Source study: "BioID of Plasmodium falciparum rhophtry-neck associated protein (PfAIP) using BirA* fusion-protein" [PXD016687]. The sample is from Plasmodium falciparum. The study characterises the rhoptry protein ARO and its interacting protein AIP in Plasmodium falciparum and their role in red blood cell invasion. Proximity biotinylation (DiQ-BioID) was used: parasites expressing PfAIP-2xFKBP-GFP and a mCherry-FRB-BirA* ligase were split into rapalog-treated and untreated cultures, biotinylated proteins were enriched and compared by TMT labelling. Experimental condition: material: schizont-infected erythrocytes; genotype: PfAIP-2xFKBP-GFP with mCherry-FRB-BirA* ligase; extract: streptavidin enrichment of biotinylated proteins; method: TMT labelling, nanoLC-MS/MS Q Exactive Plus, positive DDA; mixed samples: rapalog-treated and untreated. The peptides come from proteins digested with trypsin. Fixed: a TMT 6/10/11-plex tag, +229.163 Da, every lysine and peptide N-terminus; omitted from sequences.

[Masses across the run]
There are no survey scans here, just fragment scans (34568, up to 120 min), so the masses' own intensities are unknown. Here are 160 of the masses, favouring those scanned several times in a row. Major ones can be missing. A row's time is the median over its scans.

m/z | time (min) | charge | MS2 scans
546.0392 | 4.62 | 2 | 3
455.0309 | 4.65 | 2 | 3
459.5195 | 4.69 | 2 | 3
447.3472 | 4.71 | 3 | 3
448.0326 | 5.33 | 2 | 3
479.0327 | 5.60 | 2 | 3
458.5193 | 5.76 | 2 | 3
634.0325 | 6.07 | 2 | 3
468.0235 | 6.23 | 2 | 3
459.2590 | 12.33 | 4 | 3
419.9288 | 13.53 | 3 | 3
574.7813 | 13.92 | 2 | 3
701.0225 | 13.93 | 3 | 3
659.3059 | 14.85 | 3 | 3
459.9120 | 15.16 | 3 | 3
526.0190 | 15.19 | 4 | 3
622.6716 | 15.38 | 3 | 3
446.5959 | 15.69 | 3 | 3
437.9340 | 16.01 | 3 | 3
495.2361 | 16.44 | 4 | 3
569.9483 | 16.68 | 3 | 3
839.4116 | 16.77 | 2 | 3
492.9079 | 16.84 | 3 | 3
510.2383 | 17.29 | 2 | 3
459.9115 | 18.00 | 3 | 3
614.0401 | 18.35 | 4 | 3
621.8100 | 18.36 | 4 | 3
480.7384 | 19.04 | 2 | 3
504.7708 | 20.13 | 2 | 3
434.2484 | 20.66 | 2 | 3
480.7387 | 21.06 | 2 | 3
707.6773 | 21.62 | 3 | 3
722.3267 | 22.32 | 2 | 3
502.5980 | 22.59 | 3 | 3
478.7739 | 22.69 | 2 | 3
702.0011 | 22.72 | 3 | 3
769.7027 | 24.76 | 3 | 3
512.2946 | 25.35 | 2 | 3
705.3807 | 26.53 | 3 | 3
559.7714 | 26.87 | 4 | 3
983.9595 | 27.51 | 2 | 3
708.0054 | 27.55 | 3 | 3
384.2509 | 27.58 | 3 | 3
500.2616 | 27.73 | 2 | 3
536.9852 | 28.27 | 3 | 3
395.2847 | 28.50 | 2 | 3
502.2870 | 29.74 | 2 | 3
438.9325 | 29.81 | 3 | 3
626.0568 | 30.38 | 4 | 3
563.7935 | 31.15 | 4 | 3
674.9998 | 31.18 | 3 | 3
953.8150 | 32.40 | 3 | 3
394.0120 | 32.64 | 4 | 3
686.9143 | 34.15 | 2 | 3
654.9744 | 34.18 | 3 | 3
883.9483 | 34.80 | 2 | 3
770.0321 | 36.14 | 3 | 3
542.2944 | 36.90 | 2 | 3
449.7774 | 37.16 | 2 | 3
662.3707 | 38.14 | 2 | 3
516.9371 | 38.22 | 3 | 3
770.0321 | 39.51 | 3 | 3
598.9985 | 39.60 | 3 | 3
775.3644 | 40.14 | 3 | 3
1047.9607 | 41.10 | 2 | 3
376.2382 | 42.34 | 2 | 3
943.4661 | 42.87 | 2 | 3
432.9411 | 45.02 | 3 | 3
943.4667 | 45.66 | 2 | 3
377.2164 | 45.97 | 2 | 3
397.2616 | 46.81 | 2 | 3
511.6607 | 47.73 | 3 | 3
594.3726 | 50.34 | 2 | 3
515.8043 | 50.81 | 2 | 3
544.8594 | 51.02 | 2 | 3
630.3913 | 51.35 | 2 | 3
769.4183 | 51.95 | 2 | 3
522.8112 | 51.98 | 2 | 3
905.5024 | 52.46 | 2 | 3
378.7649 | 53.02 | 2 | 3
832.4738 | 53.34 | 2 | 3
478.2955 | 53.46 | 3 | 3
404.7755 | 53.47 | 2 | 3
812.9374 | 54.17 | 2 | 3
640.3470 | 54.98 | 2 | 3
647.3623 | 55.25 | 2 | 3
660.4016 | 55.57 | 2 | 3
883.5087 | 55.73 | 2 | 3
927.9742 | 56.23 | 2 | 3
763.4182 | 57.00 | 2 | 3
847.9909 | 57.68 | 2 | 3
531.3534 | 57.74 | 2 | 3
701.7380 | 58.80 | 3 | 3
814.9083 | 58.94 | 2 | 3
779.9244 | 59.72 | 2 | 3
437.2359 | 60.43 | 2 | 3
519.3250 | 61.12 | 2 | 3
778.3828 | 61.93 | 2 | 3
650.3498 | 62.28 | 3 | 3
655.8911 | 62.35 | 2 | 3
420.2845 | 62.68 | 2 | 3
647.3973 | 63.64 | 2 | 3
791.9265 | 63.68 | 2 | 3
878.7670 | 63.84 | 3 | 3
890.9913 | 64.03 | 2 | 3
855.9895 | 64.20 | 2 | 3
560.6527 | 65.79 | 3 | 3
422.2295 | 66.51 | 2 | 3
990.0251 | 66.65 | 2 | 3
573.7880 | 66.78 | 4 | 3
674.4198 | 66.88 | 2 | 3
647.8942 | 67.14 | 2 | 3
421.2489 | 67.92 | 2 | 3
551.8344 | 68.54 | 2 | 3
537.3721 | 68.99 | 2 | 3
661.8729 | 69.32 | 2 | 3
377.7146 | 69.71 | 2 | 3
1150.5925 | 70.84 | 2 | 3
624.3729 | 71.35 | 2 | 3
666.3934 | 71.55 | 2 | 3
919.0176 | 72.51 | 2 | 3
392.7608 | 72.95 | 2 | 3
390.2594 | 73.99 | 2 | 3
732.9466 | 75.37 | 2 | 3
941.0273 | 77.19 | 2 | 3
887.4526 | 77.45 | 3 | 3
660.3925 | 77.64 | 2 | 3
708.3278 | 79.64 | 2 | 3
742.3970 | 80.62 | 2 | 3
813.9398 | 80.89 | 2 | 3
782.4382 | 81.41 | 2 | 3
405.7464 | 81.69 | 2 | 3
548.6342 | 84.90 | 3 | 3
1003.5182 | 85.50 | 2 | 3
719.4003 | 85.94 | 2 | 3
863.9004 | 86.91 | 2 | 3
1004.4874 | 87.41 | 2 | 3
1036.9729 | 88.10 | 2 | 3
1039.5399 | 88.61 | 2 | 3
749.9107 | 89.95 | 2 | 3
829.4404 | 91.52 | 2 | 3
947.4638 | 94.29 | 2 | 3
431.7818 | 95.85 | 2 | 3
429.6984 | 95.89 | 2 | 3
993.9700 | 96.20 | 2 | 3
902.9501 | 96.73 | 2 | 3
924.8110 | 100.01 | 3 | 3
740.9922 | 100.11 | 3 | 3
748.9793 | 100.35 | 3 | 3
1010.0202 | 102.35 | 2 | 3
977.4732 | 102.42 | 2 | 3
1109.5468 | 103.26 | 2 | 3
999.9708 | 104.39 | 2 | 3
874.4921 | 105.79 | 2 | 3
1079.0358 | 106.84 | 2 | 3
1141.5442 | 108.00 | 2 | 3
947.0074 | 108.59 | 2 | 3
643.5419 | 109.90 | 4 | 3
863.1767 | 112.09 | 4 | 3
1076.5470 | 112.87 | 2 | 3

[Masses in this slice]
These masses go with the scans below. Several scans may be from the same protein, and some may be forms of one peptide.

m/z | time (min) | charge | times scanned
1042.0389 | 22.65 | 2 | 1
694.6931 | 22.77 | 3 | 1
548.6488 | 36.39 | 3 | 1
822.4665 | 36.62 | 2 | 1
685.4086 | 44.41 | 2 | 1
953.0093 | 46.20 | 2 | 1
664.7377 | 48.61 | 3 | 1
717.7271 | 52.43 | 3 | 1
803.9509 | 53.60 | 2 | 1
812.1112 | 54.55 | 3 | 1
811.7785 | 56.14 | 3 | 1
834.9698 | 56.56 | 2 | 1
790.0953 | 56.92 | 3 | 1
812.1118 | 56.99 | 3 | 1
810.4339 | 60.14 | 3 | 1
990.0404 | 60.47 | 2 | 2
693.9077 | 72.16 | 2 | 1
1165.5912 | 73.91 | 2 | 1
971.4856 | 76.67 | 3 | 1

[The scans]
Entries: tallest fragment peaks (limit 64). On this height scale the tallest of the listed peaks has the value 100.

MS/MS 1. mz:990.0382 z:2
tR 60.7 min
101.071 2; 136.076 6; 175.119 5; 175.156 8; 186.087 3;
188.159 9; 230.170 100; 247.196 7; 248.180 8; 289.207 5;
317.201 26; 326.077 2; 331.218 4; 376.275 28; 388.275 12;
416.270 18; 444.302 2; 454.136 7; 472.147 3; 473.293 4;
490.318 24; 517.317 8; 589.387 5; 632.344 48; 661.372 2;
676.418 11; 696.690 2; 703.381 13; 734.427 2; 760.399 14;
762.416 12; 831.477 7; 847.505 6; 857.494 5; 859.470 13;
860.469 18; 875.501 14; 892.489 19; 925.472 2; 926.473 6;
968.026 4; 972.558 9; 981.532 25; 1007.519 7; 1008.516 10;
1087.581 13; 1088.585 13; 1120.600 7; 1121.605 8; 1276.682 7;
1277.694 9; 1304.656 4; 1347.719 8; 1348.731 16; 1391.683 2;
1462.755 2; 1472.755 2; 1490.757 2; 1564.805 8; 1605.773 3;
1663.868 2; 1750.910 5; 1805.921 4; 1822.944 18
Fragment annotation: y1 at 376.275 | y2 at 490.318 | y3 at 589.387 | y4 at 676.418 | y6 at 892.489 | y7 at 1007.519 | y8 at 1120.600 | y10 at 1276.682 | y11 at 1347.719 | y12 at 1462.755 | b1 at 317.201 | b2 at 416.270 | b3 at 517.317 | b4 at 632.344 | b5 at 703.381 | b6 at 760.399 | b7 at 859.470 | b8 at 972.558 | b9 at 1087.581 | y2-NH3 at 473.293 | a1 at 289.207 | a2 at 388.275 | a7 at 831.477 | parent-NH3^2 at 981.532 | cleaved tag at 230.170 | b9 iso1 at 1088.585 | y8 iso1 at 1121.605 | y10 iso1 at 1277.694
Matches:
* SVTDAGVIDSQ[Deamidated]SVNK (secure, 98%)
From: Uncharacterized protein (PF3D7_1036900, A0A143ZYL5)

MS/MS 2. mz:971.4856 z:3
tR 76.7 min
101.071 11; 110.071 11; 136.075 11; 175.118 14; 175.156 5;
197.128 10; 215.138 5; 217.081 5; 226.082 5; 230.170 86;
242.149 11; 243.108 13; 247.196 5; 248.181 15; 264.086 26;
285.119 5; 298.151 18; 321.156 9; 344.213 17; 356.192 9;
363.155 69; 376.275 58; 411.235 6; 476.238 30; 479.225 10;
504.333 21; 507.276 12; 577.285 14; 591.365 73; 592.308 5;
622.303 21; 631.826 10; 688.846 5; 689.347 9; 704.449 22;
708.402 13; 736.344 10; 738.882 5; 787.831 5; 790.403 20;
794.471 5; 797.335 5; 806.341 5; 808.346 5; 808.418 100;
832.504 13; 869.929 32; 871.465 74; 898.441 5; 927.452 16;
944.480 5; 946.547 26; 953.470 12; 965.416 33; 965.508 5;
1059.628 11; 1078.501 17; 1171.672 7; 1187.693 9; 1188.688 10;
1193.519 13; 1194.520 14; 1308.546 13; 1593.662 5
Fragment annotation: y1 at 376.275 | y2 at 504.333 | y3 at 591.365 | y4 at 704.449 | y5 at 832.504 | y6 at 946.547 | y7 at 1059.628 | y8 at 1187.693 | b1 at 344.213 | b2 at 507.276 | b3 at 622.303 | b4 at 736.344 | b6 at 965.416 | b7 at 1078.501 | b8 at 1193.519 | b9 at 1308.546 | y15-NH3^2 at 965.508 | b12-H2O at 1593.662 | internal QLN at 356.192 | Imm-Q at 101.071 | Imm-Y at 136.075 | cleaved tag at 230.170 | y8 iso1 at 1188.688 | b8 iso1 at 1194.520
Matches:
* NYDNNDLDDTN[Deamidated]SIQLNQISQK via the M+1 peak (favoured, 80%)
* NYDNNDLDDTNSIQLNQISQK via the M+2 peak (outside chance, 5%)
From: Uncharacterized protein (PF3D7_1036900, A0A143ZYL5)

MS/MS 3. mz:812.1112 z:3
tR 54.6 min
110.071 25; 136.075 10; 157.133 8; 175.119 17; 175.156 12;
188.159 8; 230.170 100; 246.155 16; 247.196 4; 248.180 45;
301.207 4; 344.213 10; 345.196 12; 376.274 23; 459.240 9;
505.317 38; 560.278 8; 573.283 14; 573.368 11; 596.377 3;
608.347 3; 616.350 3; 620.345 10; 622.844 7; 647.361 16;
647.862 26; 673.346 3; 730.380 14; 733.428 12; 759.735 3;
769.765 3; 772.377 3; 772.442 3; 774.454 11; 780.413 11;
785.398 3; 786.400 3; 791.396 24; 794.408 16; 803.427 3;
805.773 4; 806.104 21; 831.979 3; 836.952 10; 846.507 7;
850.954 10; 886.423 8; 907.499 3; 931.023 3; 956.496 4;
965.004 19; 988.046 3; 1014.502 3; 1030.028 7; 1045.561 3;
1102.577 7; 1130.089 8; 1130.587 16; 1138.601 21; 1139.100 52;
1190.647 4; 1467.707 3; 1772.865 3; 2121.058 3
Fragment annotation: y1 at 376.274 | y2 at 505.317 | y3 at 620.345 | y4 at 733.428 | y5 at 846.507 | y8 at 1190.647 | y9^2 at 774.454 | y12^2 at 931.023 | y13^2 at 988.046 | b1 at 345.196 | b2 at 459.240 | b3 at 573.283 | b5 at 772.377 | b6 at 886.423 | b9^2 at 730.380 | b10^2 at 794.408 | b11^2 at 850.954 | b12^2 at 907.499 | b13^2 at 965.004 | b10-H2O^2 at 785.398 | b13-NH3^2 at 956.496 | parent-H2O^3 at 805.773 | parent-NH3^3 at 806.104 | cleaved tag at 230.170
Matches:
* N[Deamidated]NNQANKSEQILDEK via the M+1 peak (probable, 90%)
From: Uncharacterized protein (PF3D7_1036900, A0A143ZYL5)

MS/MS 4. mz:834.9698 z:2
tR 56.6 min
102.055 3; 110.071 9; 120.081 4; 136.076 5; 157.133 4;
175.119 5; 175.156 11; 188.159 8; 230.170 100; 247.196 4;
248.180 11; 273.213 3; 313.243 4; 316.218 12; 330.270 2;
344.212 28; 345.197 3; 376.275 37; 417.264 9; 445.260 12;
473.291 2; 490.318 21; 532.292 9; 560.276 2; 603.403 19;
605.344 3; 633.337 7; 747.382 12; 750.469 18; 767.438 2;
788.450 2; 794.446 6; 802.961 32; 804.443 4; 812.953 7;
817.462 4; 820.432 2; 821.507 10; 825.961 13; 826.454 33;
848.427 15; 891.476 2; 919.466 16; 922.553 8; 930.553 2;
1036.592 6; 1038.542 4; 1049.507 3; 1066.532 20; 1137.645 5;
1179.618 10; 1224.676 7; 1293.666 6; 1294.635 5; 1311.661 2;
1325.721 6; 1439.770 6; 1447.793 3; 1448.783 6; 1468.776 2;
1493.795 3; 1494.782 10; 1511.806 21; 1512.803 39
Fragment annotation: y1 at 376.275 | y2 at 490.318 | y3 at 603.403 | y4 at 750.469 | y5 at 821.507 | y6 at 922.553 | y7 at 1036.592 | y8 at 1137.645 | y9 at 1224.676 | y10 at 1325.721 | b1 at 344.212 | b2 at 445.260 | b3 at 532.292 | b4 at 633.337 | b5 at 747.382 | b6 at 848.427 | b7 at 919.466 | b8 at 1066.532 | b9 at 1179.618 | b10 at 1293.666 | y2-NH3 at 473.291 | b8-NH3 at 1049.507 | a1 at 316.218 | a2 at 417.264 | a4 at 605.344 | a6 at 820.432 | a7 at 891.476 | a8 at 1038.542 | parent-H2O^2 at 825.961 | parent-NH3^2 at 826.454 | Imm-F at 120.081 | cleaved tag at 230.170
Matches:
* NTSTNTAFLNK (secure, 99%)
From: Uncharacterized protein (PF3D7_1036900, A0A143ZYL5)

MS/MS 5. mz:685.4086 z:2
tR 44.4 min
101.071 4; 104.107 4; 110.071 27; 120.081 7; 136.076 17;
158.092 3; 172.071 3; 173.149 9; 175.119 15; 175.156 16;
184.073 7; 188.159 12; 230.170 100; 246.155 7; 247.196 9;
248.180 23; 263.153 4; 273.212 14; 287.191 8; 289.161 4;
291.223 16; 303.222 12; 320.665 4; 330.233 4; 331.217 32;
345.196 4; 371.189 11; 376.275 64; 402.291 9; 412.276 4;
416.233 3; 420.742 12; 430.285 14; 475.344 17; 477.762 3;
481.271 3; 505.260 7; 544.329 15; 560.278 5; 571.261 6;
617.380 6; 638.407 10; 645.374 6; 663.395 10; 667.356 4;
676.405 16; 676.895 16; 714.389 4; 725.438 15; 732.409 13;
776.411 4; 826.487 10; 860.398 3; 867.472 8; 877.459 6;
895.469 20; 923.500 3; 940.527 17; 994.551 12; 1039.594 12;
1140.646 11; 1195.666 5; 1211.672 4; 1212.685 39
Fragment annotation: y1 at 376.275 | y2 at 475.344 | y3 at 638.407 | y4 at 725.438 | y5 at 826.487 | y6 at 940.527 | y7 at 1039.594 | b1 at 331.217 | b2 at 430.285 | b3 at 544.329 | b4 at 645.374 | b5 at 732.409 | b6 at 895.469 | y6-NH3 at 923.500 | b2-H2O at 412.276 | b6-H2O at 877.459 | a1 at 303.222 | a2 at 402.291 | a4 at 617.380 | a6 at 867.472 | parent-H2O^2 at 676.405 | parent-NH3^2 at 676.895 | Imm-Y at 136.076 | cleaved tag at 230.170
Matches:
* TVNTSYVK (secure, 99%)
From: Transcriptional coactivator ADA2 (PF3D7_1014600, Q8IJP9)

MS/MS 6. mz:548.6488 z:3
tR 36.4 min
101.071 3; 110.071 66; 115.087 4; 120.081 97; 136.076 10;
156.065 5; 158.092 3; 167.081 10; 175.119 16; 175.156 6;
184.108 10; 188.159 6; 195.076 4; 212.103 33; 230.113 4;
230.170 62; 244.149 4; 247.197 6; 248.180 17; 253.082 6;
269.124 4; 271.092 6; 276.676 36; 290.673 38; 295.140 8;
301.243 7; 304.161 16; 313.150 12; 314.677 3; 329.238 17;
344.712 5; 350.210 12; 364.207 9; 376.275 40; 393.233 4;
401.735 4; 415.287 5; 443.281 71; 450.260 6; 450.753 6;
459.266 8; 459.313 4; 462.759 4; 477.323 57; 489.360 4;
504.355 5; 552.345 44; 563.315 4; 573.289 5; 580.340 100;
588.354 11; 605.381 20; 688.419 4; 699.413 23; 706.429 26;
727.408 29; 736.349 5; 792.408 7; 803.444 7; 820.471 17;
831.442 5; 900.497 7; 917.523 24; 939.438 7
Fragment annotation: y1 at 376.275 | y2 at 477.323 | y3 at 605.381 | y4 at 706.429 | y5 at 820.471 | y6 at 917.523 | y6^2 at 459.266 | b1 at 329.238 | b2 at 443.281 | b3 at 580.340 | b3^2 at 290.673 | b4 at 727.408 | b4^2 at 364.207 | y2-H2O at 459.313 | y3-NH3 at 588.354 | y4-H2O at 688.419 | y4-H2O^2 at 344.712 | y5-NH3 at 803.444 | y5-H2O^2 at 401.735 | y6-NH3 at 900.497 | y6-H2O^2 at 450.260 | y6-NH3^2 at 450.753 | b3-NH3 at 563.315 | a1 at 301.243 | a2 at 415.287 | a3 at 552.345 | a4 at 699.413 | internal PN-CO at 184.108 | internal PN at 212.103 | internal TQ at 230.113 | internal PNT-H2O at 295.140 | internal PNT at 313.150 | Imm-Q at 101.071 | Imm-H at 110.071 | Imm-F at 120.081 | cleaved tag at 230.170
Matches:
* VNHFPNTQTK (secure, 99%)
From: Uncharacterized protein (PF3D7_1036900, A0A143ZYL5)

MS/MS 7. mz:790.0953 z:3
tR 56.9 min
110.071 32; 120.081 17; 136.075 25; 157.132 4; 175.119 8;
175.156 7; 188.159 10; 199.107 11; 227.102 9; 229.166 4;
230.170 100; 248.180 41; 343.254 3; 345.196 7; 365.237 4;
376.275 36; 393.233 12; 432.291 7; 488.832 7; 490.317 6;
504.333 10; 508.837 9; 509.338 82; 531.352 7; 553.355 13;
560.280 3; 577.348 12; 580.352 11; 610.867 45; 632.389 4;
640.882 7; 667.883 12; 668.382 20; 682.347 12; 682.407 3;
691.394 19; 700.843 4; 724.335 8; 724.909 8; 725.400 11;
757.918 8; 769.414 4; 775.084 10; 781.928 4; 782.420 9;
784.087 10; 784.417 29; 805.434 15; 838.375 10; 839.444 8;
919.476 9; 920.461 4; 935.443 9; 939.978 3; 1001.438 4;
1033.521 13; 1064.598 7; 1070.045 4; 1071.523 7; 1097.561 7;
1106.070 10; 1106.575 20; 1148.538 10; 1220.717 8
Fragment annotation: y1 at 376.275 | y2 at 490.317 | y3 at 577.348 | y4 at 691.394 | y5 at 805.434 | y6 at 919.476 | y7 at 1033.521 | y8 at 1148.538 | b1 at 393.233 | b3^2 at 432.291 | b4^2 at 488.832 | b5^2 at 553.355 | b6 at 1220.717 | b6^2 at 610.867 | b7^2 at 668.382 | b8^2 at 725.400 | b9^2 at 782.420 | b10^2 at 839.444 | b12^2 at 939.978 | a1 at 365.237 | parent-H2O^3 at 784.087 | parent-NH3^3 at 784.417 | Imm-Y at 136.075 | cleaved tag at 230.170
Matches:
* YLKLEDN[Deamidated]NNNNSNK (probable, 90%)
* YLKLEDNNN[Deamidated]NNSNK (outside chance, 5%)
From: Uncharacterized protein (PF3D7_1036900, A0A143ZYL5)

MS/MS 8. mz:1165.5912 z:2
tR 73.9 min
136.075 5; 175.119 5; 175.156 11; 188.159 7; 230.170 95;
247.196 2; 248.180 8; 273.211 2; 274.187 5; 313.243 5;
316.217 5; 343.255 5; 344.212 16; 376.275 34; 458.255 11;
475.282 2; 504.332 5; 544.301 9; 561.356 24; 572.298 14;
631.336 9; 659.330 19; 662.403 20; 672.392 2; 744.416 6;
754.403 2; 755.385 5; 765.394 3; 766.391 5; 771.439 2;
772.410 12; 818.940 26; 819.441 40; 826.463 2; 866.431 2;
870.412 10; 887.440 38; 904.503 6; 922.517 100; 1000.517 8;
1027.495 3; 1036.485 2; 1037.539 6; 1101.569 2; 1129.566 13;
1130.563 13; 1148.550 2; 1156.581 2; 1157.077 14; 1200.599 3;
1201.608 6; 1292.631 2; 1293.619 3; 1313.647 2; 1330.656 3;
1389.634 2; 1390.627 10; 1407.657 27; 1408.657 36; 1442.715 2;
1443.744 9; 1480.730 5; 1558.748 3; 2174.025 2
Fragment annotation: y1 at 376.275 | y2 at 504.332 | y3 at 561.356 | y4 at 662.403 | y6 at 922.517 | y7 at 1037.539 | y8 at 1200.599 | b1 at 344.212 | b2 at 458.255 | b3 at 572.298 | b4 at 659.330 | b5 at 772.410 | b6 at 887.440 | b7 at 1000.517 | b8 at 1129.566 | b9 at 1292.631 | b10 at 1407.657 | y6-H2O at 904.503 | b5-H2O at 754.403 | b5-NH3 at 755.385 | b6-NH3 at 870.412 | b10-H2O at 1389.634 | b10-NH3 at 1390.627 | a1 at 316.217 | a3 at 544.301 | a4 at 631.336 | a5 at 744.416 | a8 at 1101.569 | parent-NH3^2 at 1156.581 | Imm-Y at 136.075 | cleaved tag at 230.170 | b8 iso1 at 1130.563 | parent-NH3^2 iso1 at 1157.077 | y8 iso1 at 1201.608 | b10 iso1 at 1408.657
Matches:
* NNNSIDLEYDPYTGQK via the M+1 peak (secure, 99%)
From: Uncharacterized protein (PF3D7_1036900, A0A143ZYL5)

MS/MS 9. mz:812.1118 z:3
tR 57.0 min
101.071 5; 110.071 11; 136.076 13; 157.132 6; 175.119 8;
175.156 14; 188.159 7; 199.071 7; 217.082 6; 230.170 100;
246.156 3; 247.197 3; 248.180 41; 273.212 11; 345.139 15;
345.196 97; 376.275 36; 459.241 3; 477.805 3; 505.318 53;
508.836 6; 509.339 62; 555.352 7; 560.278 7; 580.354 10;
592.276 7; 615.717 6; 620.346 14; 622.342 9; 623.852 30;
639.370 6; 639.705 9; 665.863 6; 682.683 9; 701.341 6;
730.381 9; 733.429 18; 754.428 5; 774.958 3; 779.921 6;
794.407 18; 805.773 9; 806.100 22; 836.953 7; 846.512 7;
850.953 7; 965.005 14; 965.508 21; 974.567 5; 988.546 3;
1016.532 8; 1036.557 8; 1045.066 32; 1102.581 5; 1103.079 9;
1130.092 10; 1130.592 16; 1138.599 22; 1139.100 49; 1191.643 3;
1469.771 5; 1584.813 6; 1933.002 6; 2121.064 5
Fragment annotation: y1 at 376.275 | y2 at 505.318 | y3 at 620.346 | y4 at 733.429 | y5 at 846.512 | y6 at 974.567 | y14^2 at 1045.066 | b1 at 345.196 | b2 at 459.241 | b4 at 701.341 | b7^2 at 622.342 | b8^2 at 665.863 | b9^2 at 730.381 | b10^2 at 794.407 | b11^2 at 850.953 | b13^2 at 965.005 | y14-NH3^2 at 1036.557 | parent-H2O^3 at 805.773 | parent-NH3^3 at 806.100 | internal SEQ at 345.139 | Imm-Q at 101.071 | cleaved tag at 230.170 | b13^2 iso1 at 965.508
Matches:
* N[Deamidated]NNQANKSEQILDEK via the M+1 peak (probable, 90%)
From: Uncharacterized protein (PF3D7_1036900, A0A143ZYL5)

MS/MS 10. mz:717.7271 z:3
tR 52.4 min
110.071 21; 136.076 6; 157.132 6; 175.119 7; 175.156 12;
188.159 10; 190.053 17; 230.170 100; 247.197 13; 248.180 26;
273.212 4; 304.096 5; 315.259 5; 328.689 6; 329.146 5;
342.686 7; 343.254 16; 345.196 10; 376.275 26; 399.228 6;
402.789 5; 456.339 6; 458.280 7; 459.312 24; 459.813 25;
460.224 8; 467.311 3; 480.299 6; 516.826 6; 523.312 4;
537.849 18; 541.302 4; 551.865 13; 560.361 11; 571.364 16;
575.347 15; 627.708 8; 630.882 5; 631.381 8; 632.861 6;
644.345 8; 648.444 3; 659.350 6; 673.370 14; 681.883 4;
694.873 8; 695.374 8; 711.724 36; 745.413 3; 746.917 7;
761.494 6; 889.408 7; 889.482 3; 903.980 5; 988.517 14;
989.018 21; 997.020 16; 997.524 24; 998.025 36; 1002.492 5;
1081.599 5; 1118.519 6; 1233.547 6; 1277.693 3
Fragment annotation: y1 at 376.275 | y3 at 560.361 | y4^2 at 459.312 | y5^2 at 516.826 | y7^2 at 630.882 | b1 at 345.196 | b2 at 460.224 | b6 at 889.408 | b7 at 1002.492 | cleaved tag at 230.170 | y4^2 iso1 at 459.813 | y7^2 iso1 at 631.381
Matches:
* DDSNIDLDDKPSK via the M+2 peak (probable, 90%)
From: Transcriptional coactivator ADA2 (PF3D7_1014600, Q8IJP9)

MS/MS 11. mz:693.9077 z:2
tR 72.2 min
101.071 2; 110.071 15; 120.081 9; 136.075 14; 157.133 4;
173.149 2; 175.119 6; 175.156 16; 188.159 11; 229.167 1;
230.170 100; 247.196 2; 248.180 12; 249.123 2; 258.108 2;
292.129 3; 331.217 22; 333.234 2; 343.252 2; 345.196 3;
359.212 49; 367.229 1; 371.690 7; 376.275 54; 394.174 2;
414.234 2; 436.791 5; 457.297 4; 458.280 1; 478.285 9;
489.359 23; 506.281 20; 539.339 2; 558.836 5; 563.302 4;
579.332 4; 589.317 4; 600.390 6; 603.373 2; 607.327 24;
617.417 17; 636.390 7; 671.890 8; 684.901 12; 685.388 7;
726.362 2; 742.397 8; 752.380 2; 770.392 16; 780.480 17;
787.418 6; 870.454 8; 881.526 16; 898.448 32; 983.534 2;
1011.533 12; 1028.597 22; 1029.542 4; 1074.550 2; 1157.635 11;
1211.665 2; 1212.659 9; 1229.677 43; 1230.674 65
Fragment annotation: y1 at 376.275 | y2 at 489.359 | y3 at 617.417 | y4 at 780.480 | y5 at 881.526 | y6 at 1028.597 | b1 at 359.212 | b2 at 506.281 | b3 at 607.327 | b4 at 770.392 | b5 at 898.448 | b6 at 1011.533 | y3-NH3 at 600.390 | b3-H2O at 589.317 | b4-H2O at 752.380 | a1 at 331.217 | a2 at 478.285 | a3 at 579.332 | a4 at 742.397 | a5 at 870.454 | a6 at 983.534 | parent-H2O^2 at 684.901 | parent-NH3^2 at 685.388 | internal FT at 249.123 | internal YQ at 292.129 | Imm-Q at 101.071 | Imm-F at 120.081 | Imm-Y at 136.075 | cleaved tag at 230.170
Matches:
* EFTYQLK (secure, 99%)
From: Histone deacetylase (HDAC1, Q9XYC7)

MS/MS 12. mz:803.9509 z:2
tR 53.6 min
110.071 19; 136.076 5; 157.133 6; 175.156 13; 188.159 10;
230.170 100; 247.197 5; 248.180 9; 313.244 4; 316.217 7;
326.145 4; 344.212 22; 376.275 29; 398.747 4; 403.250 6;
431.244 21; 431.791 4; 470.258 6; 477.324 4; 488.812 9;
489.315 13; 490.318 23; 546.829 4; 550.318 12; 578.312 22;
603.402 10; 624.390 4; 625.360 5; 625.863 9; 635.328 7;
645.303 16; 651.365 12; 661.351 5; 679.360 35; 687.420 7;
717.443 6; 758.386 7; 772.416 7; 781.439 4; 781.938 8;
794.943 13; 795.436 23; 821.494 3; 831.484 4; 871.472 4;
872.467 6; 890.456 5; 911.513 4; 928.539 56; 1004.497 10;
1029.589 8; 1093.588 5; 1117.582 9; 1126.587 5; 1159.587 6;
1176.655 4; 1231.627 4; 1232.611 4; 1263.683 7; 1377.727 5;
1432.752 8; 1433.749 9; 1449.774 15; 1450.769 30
Fragment annotation: y1 at 376.275 | y2 at 490.318 | y3 at 603.402 | y4 at 717.443 | y5 at 831.484 | y6 at 928.539 | y7 at 1029.589 | y8 at 1176.655 | y9 at 1263.683 | b1 at 344.212 | b2 at 431.244 | b3 at 578.312 | b4 at 679.360 | b6 at 890.456 | b7 at 1004.497 | b8 at 1117.582 | b9 at 1231.627 | y6-NH3 at 911.513 | b4-H2O at 661.351 | a1 at 316.217 | a2 at 403.250 | a3 at 550.318 | a4 at 651.365 | parent-H2O^2 at 794.943 | parent-NH3^2 at 795.436 | internal PNN at 326.145 | cleaved tag at 230.170
Matches:
* NSFTPNNLNK (secure, 99%)
From: Uncharacterized protein (PF3D7_1036900, A0A143ZYL5)

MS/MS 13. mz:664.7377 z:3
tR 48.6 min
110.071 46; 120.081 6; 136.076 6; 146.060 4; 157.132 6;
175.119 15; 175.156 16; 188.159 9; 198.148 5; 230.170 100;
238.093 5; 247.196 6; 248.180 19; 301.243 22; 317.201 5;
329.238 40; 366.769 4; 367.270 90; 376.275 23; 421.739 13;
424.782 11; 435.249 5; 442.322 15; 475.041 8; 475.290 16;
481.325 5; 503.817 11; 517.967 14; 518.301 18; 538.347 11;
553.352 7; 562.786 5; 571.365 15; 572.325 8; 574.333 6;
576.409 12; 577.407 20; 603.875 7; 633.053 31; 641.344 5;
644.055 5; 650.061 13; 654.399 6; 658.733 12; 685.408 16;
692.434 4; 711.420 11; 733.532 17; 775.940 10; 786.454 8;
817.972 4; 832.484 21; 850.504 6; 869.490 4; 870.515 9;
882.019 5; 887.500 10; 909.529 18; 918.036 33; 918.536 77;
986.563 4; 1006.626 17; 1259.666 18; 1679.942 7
Fragment annotation: y1 at 376.275 | y2 at 733.532 | y2^2 at 367.270 | y3^2 at 424.782 | y5 at 1006.626 | y5^2 at 503.817 | y6^2 at 553.352 | y7^2 at 603.875 | y8^2 at 654.399 | y9^2 at 711.420 | y10^2 at 775.940 | y11^2 at 832.484 | b1 at 329.238 | b2 at 442.322 | b3 at 571.365 | b4 at 685.408 | b5 at 786.454 | b6 at 887.500 | b7 at 986.563 | b10 at 1259.666 | b6-H2O at 869.490 | a1 at 301.243 | parent-H2O^3 at 658.733 | cleaved tag at 230.170
Matches:
* VIENTTVGTN[Deamidated]KK (secure, 99%)
From: Uncharacterized protein (PF3D7_1036900, A0A143ZYL5)

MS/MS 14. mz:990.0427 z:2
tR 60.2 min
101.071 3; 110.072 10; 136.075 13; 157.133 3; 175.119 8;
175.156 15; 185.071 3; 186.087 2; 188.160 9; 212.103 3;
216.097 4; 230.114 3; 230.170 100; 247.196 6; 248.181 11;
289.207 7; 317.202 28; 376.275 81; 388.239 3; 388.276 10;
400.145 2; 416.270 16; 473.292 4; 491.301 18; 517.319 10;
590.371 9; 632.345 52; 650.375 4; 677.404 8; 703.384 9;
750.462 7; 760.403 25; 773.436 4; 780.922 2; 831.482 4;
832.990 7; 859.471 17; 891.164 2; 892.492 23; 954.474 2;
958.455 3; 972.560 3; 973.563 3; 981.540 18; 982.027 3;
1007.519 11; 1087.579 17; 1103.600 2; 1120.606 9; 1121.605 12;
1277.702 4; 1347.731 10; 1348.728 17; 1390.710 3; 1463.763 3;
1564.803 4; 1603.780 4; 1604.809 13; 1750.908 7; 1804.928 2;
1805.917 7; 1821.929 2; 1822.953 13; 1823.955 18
The same precursor as scan 1. A modification may sit on another residue here, which would move the fragments between the two sites. Shared peaks include that scan's b7, b8, b9, y1, y6, y7, y8 and y11.
Fragment annotation: y1 at 376.275 | y2 at 491.301 | y3 at 590.371 | y4 at 677.404 | y6 at 892.492 | y7 at 1007.519 | y8 at 1120.606 | y11 at 1347.731 | b1 at 317.202 | b2 at 416.270 | b3 at 517.319 | b4 at 632.345 | b5 at 703.384 | b6 at 760.403 | b7 at 859.471 | b8 at 972.560 | b9 at 1087.579 | y2-H2O at 473.292 | a1 at 289.207 | a2 at 388.276 | internal SQ at 216.097 | Imm-Q at 101.071 | cleaved tag at 230.170 | b8 iso1 at 973.563 | y8 iso1 at 1121.605
Matches:
* SVTDAGVIDSQSVN[Deamidated]K (secure, 99%)
From: Uncharacterized protein (PF3D7_1036900, A0A143ZYL5)

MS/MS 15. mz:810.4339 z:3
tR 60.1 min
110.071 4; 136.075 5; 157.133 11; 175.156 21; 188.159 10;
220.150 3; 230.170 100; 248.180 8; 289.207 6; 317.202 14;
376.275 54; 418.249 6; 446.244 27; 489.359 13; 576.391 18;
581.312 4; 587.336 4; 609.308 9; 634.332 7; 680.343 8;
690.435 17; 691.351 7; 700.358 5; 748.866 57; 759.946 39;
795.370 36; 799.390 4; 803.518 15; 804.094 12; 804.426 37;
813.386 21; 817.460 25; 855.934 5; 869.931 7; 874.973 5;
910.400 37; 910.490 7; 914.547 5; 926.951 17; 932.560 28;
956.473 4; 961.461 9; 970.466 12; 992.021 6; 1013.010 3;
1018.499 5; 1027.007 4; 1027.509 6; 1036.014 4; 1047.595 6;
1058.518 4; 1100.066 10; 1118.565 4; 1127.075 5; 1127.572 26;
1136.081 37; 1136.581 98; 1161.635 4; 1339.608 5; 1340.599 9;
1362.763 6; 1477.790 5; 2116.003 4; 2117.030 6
Fragment annotation: y1 at 376.275 | y2 at 489.359 | y3 at 576.391 | y4 at 690.435 | y5 at 803.518 | y6 at 932.560 | y7 at 1047.595 | y8 at 1161.635 | y8^2 at 581.312 | y9^2 at 759.946 | y10^2 at 817.460 | y11^2 at 874.973 | y12^2 at 910.490 | y13^2 at 992.021 | b1 at 317.202 | b2 at 446.244 | b3 at 609.308 | b4 at 680.343 | b5 at 795.370 | b6 at 910.400 | b7^2 at 634.332 | b8^2 at 691.351 | b9^2 at 748.866 | b10^2 at 813.386 | b11^2 at 869.931 | b12^2 at 926.951 | b13^2 at 970.466 | b14^2 at 1027.007 | y6-H2O at 914.547 | b13-H2O^2 at 961.461 | b14-NH3^2 at 1018.499 | a1 at 289.207 | a2 at 418.249 | parent-H2O^3 at 804.094 | parent-NH3^3 at 804.426 | internal DKN at 587.336 | Imm-Y at 136.075 | cleaved tag at 230.170 | b14^2 iso1 at 1027.509
Matches:
* SEYADDKNDELNSIK via the M+1 peak (secure, 99%)
From: Transcriptional coactivator ADA2 (PF3D7_1014600, Q8IJP9)

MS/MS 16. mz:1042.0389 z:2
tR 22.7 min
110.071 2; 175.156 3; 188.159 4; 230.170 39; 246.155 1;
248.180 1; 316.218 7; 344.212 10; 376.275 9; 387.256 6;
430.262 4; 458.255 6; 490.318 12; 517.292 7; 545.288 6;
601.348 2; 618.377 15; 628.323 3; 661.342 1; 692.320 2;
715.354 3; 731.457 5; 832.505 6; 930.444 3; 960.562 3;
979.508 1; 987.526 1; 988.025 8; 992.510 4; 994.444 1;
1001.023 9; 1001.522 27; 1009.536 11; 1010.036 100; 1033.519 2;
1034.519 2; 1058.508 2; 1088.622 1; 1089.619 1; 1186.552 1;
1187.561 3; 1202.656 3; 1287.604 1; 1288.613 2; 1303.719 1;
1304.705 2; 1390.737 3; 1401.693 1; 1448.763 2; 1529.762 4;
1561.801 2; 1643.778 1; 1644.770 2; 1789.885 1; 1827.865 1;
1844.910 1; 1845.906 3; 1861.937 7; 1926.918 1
Fragment annotation: y1 at 376.275 | y2 at 490.318 | y3 at 618.377 | y4 at 731.457 | y5 at 832.505 | y6 at 960.562 | y7 at 1088.622 | y8 at 1202.656 | y9 at 1303.719 | y10 at 1390.737 | b1 at 344.212 | b2 at 458.255 | b3 at 545.288 | b4 at 692.320 | b7 at 994.444 | y3-NH3 at 601.348 | b4-CH4SO at 628.323 | b5-CH4SO at 715.354 | b7-CH4SO at 930.444 | b8-CH4SO at 1058.508 | b10-CH4SO at 1287.604 | a1 at 316.218 | a2 at 430.262 | a3 at 517.292 | parent-CH4SO^2 at 1009.536 | cleaved tag at 230.170 | parent-CH4SO^2 iso1 at 1010.036 | y7 iso1 at 1089.619 | b10-CH4SO iso1 at 1288.613
Matches:
* NNSM[Oxidation]STNQQTIQNK via the M+1 peak (secure, 99%)
From: Uncharacterized protein (PF3D7_1036900, A0A143ZYL5)

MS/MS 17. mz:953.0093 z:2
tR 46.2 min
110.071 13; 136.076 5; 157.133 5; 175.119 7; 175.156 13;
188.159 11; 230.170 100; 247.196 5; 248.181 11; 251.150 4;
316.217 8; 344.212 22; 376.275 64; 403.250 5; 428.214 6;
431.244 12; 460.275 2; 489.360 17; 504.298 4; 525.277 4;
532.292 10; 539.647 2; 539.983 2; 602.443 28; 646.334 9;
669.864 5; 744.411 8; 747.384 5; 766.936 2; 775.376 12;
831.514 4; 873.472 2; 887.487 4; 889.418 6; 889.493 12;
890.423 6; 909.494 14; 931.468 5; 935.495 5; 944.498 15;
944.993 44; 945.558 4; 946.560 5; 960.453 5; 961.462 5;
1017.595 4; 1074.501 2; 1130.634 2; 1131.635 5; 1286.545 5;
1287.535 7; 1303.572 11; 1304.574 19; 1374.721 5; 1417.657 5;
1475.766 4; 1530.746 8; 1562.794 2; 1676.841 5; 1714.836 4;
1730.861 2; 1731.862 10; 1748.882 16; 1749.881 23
Fragment annotation: y1 at 376.275 | y2 at 489.360 | y3 at 602.443 | y5 at 831.514 | y6 at 945.558 | y8 at 1130.634 | b1 at 344.212 | b2 at 431.244 | b3 at 532.292 | b4 at 646.334 | b5 at 775.376 | b6 at 889.418 | b7 at 960.453 | b8 at 1074.501 | b10 at 1303.572 | b10-NH3 at 1286.545 | a1 at 316.217 | a2 at 403.250 | a3 at 504.298 | a5 at 747.384 | parent-NH3^2 at 944.498 | cleaved tag at 230.170 | b6 iso1 at 890.423 | b7 iso1 at 961.462
Matches:
* NSTNENANNDLLK (secure, 99%)
From: Uncharacterized protein (PF3D7_1036900, A0A143ZYL5)

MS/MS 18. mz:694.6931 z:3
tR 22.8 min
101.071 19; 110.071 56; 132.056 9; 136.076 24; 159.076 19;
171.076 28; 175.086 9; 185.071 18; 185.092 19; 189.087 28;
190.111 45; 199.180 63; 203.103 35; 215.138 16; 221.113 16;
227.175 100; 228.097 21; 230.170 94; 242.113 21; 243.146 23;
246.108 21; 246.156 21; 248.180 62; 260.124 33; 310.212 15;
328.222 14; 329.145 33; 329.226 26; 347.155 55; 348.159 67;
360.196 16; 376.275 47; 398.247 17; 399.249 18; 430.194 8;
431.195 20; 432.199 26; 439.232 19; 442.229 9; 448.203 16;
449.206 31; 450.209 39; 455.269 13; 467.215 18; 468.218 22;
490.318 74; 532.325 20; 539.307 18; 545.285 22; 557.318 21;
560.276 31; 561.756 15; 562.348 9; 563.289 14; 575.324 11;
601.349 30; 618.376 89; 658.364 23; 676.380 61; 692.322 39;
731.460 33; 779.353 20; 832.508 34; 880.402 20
Fragment annotation: y1 at 376.275 | y2 at 490.318 | y3 at 618.376 | y4 at 731.460 | y5 at 832.508 | b3 at 545.285 | b4 at 692.322 | b5 at 779.353 | b6 at 880.402 | y3-NH3 at 601.349 | Imm-Q at 101.071 | cleaved tag at 230.170
Matches:
* NNSM[Oxidation]STNQQTIQNK (secure, 99%)
From: Uncharacterized protein (PF3D7_1036900, A0A143ZYL5)

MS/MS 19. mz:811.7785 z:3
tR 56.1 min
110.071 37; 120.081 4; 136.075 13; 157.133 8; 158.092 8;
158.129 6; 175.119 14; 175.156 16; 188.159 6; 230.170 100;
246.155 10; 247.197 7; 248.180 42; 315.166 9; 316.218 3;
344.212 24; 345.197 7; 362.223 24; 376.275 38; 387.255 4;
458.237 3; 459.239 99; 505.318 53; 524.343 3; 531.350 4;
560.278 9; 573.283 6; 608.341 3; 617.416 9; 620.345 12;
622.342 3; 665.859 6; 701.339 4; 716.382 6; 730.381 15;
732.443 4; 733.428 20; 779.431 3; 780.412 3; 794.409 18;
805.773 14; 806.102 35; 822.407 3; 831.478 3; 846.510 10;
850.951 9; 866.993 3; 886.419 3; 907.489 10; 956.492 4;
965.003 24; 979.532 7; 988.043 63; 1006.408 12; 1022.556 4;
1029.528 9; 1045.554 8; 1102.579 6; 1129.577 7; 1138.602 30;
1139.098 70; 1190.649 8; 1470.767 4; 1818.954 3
Fragment annotation: y1 at 376.275 | y2 at 505.318 | y3 at 620.345 | y4 at 733.428 | y5 at 846.510 | y8 at 1190.649 | y10^2 at 831.478 | y11^2 at 866.993 | y13^2 at 988.043 | y14^2 at 1045.554 | b1 at 344.212 | b2 at 459.239 | b3 at 573.283 | b4 at 701.339 | b6 at 886.419 | b7^2 at 622.342 | b8^2 at 665.859 | b9^2 at 730.381 | b10^2 at 794.409 | b11^2 at 850.951 | b12^2 at 907.489 | b13^2 at 965.003 | b14^2 at 1029.528 | y13-NH3^2 at 979.532 | b13-NH3^2 at 956.492 | a1 at 316.218 | parent-H2O^3 at 805.773 | parent-NH3^3 at 806.102 | cleaved tag at 230.170
Matches:
* NN[Deamidated]NQANKSEQILDEK (probable, 95%)
From: Uncharacterized protein (PF3D7_1036900, A0A143ZYL5)

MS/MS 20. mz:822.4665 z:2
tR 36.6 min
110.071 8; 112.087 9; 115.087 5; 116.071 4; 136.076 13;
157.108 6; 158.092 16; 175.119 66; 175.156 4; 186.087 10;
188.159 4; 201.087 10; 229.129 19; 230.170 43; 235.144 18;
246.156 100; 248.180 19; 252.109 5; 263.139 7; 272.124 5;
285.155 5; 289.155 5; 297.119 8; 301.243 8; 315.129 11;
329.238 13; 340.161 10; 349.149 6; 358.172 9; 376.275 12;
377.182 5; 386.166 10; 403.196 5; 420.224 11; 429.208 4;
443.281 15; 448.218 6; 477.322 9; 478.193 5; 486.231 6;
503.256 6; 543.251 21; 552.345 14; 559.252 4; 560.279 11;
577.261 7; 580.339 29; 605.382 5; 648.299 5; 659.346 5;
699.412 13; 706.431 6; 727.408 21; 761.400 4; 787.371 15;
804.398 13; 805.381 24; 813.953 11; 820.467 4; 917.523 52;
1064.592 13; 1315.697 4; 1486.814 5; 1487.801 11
Same neutral mass as scan 6, in a different charge state and at about the same time. Shared peaks include that scan's b3, b4, y1, y2, y3, y4, y5 and y6.
Fragment annotation: y1 at 376.275 | y2 at 477.322 | y3 at 605.382 | y4 at 706.431 | y5 at 820.467 | y6 at 917.523 | y7 at 1064.592 | y9 at 1315.697 | b1 at 329.238 | b2 at 443.281 | b3 at 580.339 | b4 at 727.408 | a1 at 301.243 | a3 at 552.345 | a4 at 699.412 | parent-NH3^2 at 813.953 | Imm-H at 110.071 | cleaved tag at 230.170
Matches:
* VNHFPNTQTK (secure, 99%)
From: Uncharacterized protein (PF3D7_1036900, A0A143ZYL5)

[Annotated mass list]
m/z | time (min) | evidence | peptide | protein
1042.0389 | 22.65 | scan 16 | NNSM[Oxidation]STNQQTIQNK via the M+1 peak | Uncharacterized protein (A0A143ZYL5)
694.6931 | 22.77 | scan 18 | NNSM[Oxidation]STNQQTIQNK | Uncharacterized protein (A0A143ZYL5)
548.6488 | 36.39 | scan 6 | VNHFPNTQTK | Uncharacterized protein (A0A143ZYL5)
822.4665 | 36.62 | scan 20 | VNHFPNTQTK | Uncharacterized protein (A0A143ZYL5)
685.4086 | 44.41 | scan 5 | TVNTSYVK | Transcriptional coactivator ADA2 (Q8IJP9)
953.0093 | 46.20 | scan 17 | NSTNENANNDLLK | Uncharacterized protein (A0A143ZYL5)
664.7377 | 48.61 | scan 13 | VIENTTVGTN[Deamidated]KK | Uncharacterized protein (A0A143ZYL5)
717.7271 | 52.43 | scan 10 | DDSNIDLDDKPSK via the M+2 peak | Transcriptional coactivator ADA2 (Q8IJP9)
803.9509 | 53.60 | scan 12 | NSFTPNNLNK | Uncharacterized protein (A0A143ZYL5)
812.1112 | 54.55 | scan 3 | N[Deamidated]NNQANKSEQILDEK via the M+1 peak | Uncharacterized protein (A0A143ZYL5)
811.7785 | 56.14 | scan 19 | NN[Deamidated]NQANKSEQILDEK | Uncharacterized protein (A0A143ZYL5)
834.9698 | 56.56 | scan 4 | NTSTNTAFLNK | Uncharacterized protein (A0A143ZYL5)
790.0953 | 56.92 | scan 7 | YLKLEDN[Deamidated]NNNNSNK (site uncertain) | Uncharacterized protein (A0A143ZYL5)
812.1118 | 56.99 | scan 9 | N[Deamidated]NNQANKSEQILDEK via the M+1 peak | Uncharacterized protein (A0A143ZYL5)
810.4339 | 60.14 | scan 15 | SEYADDKNDELNSIK via the M+1 peak | Transcriptional coactivator ADA2 (Q8IJP9)
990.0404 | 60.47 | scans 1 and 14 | SVTDAGVIDSQSVN[Deamidated]K | Uncharacterized protein (A0A143ZYL5)
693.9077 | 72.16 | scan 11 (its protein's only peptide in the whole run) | EFTYQLK | HDAC1 (rests on one peptide)
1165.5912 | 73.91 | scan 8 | NNNSIDLEYDPYTGQK via the M+1 peak | Uncharacterized protein (A0A143ZYL5)
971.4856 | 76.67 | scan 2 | NYDNNDLDDTN[Deamidated]SIQLNQISQK via the M+1 peak (uncertain) | Uncharacterized protein (A0A143ZYL5)

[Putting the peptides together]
- Scans 1, 2, 3, 4, 6, 7, 8, 9, 12, 13, 14, 16, 17, 18, 19 and 20: 11 peptides of Uncharacterized protein (PF3D7_1036900, A0A143ZYL5). These scans cover residues 113-122, 182-191, 263-275, 381-394, 517-532, 555-566, 689-703, 757-771, 1067-1077, 1111-1131 and 1452-1465 of its 1681 residues.
- Scans 5, 10 and 15: 3 peptides of Transcriptional coactivator ADA2 (PF3D7_1014600, Q8IJP9). These scans cover residues 1979-1986, 2344-2358 and 2490-2502 of its 2578 residues.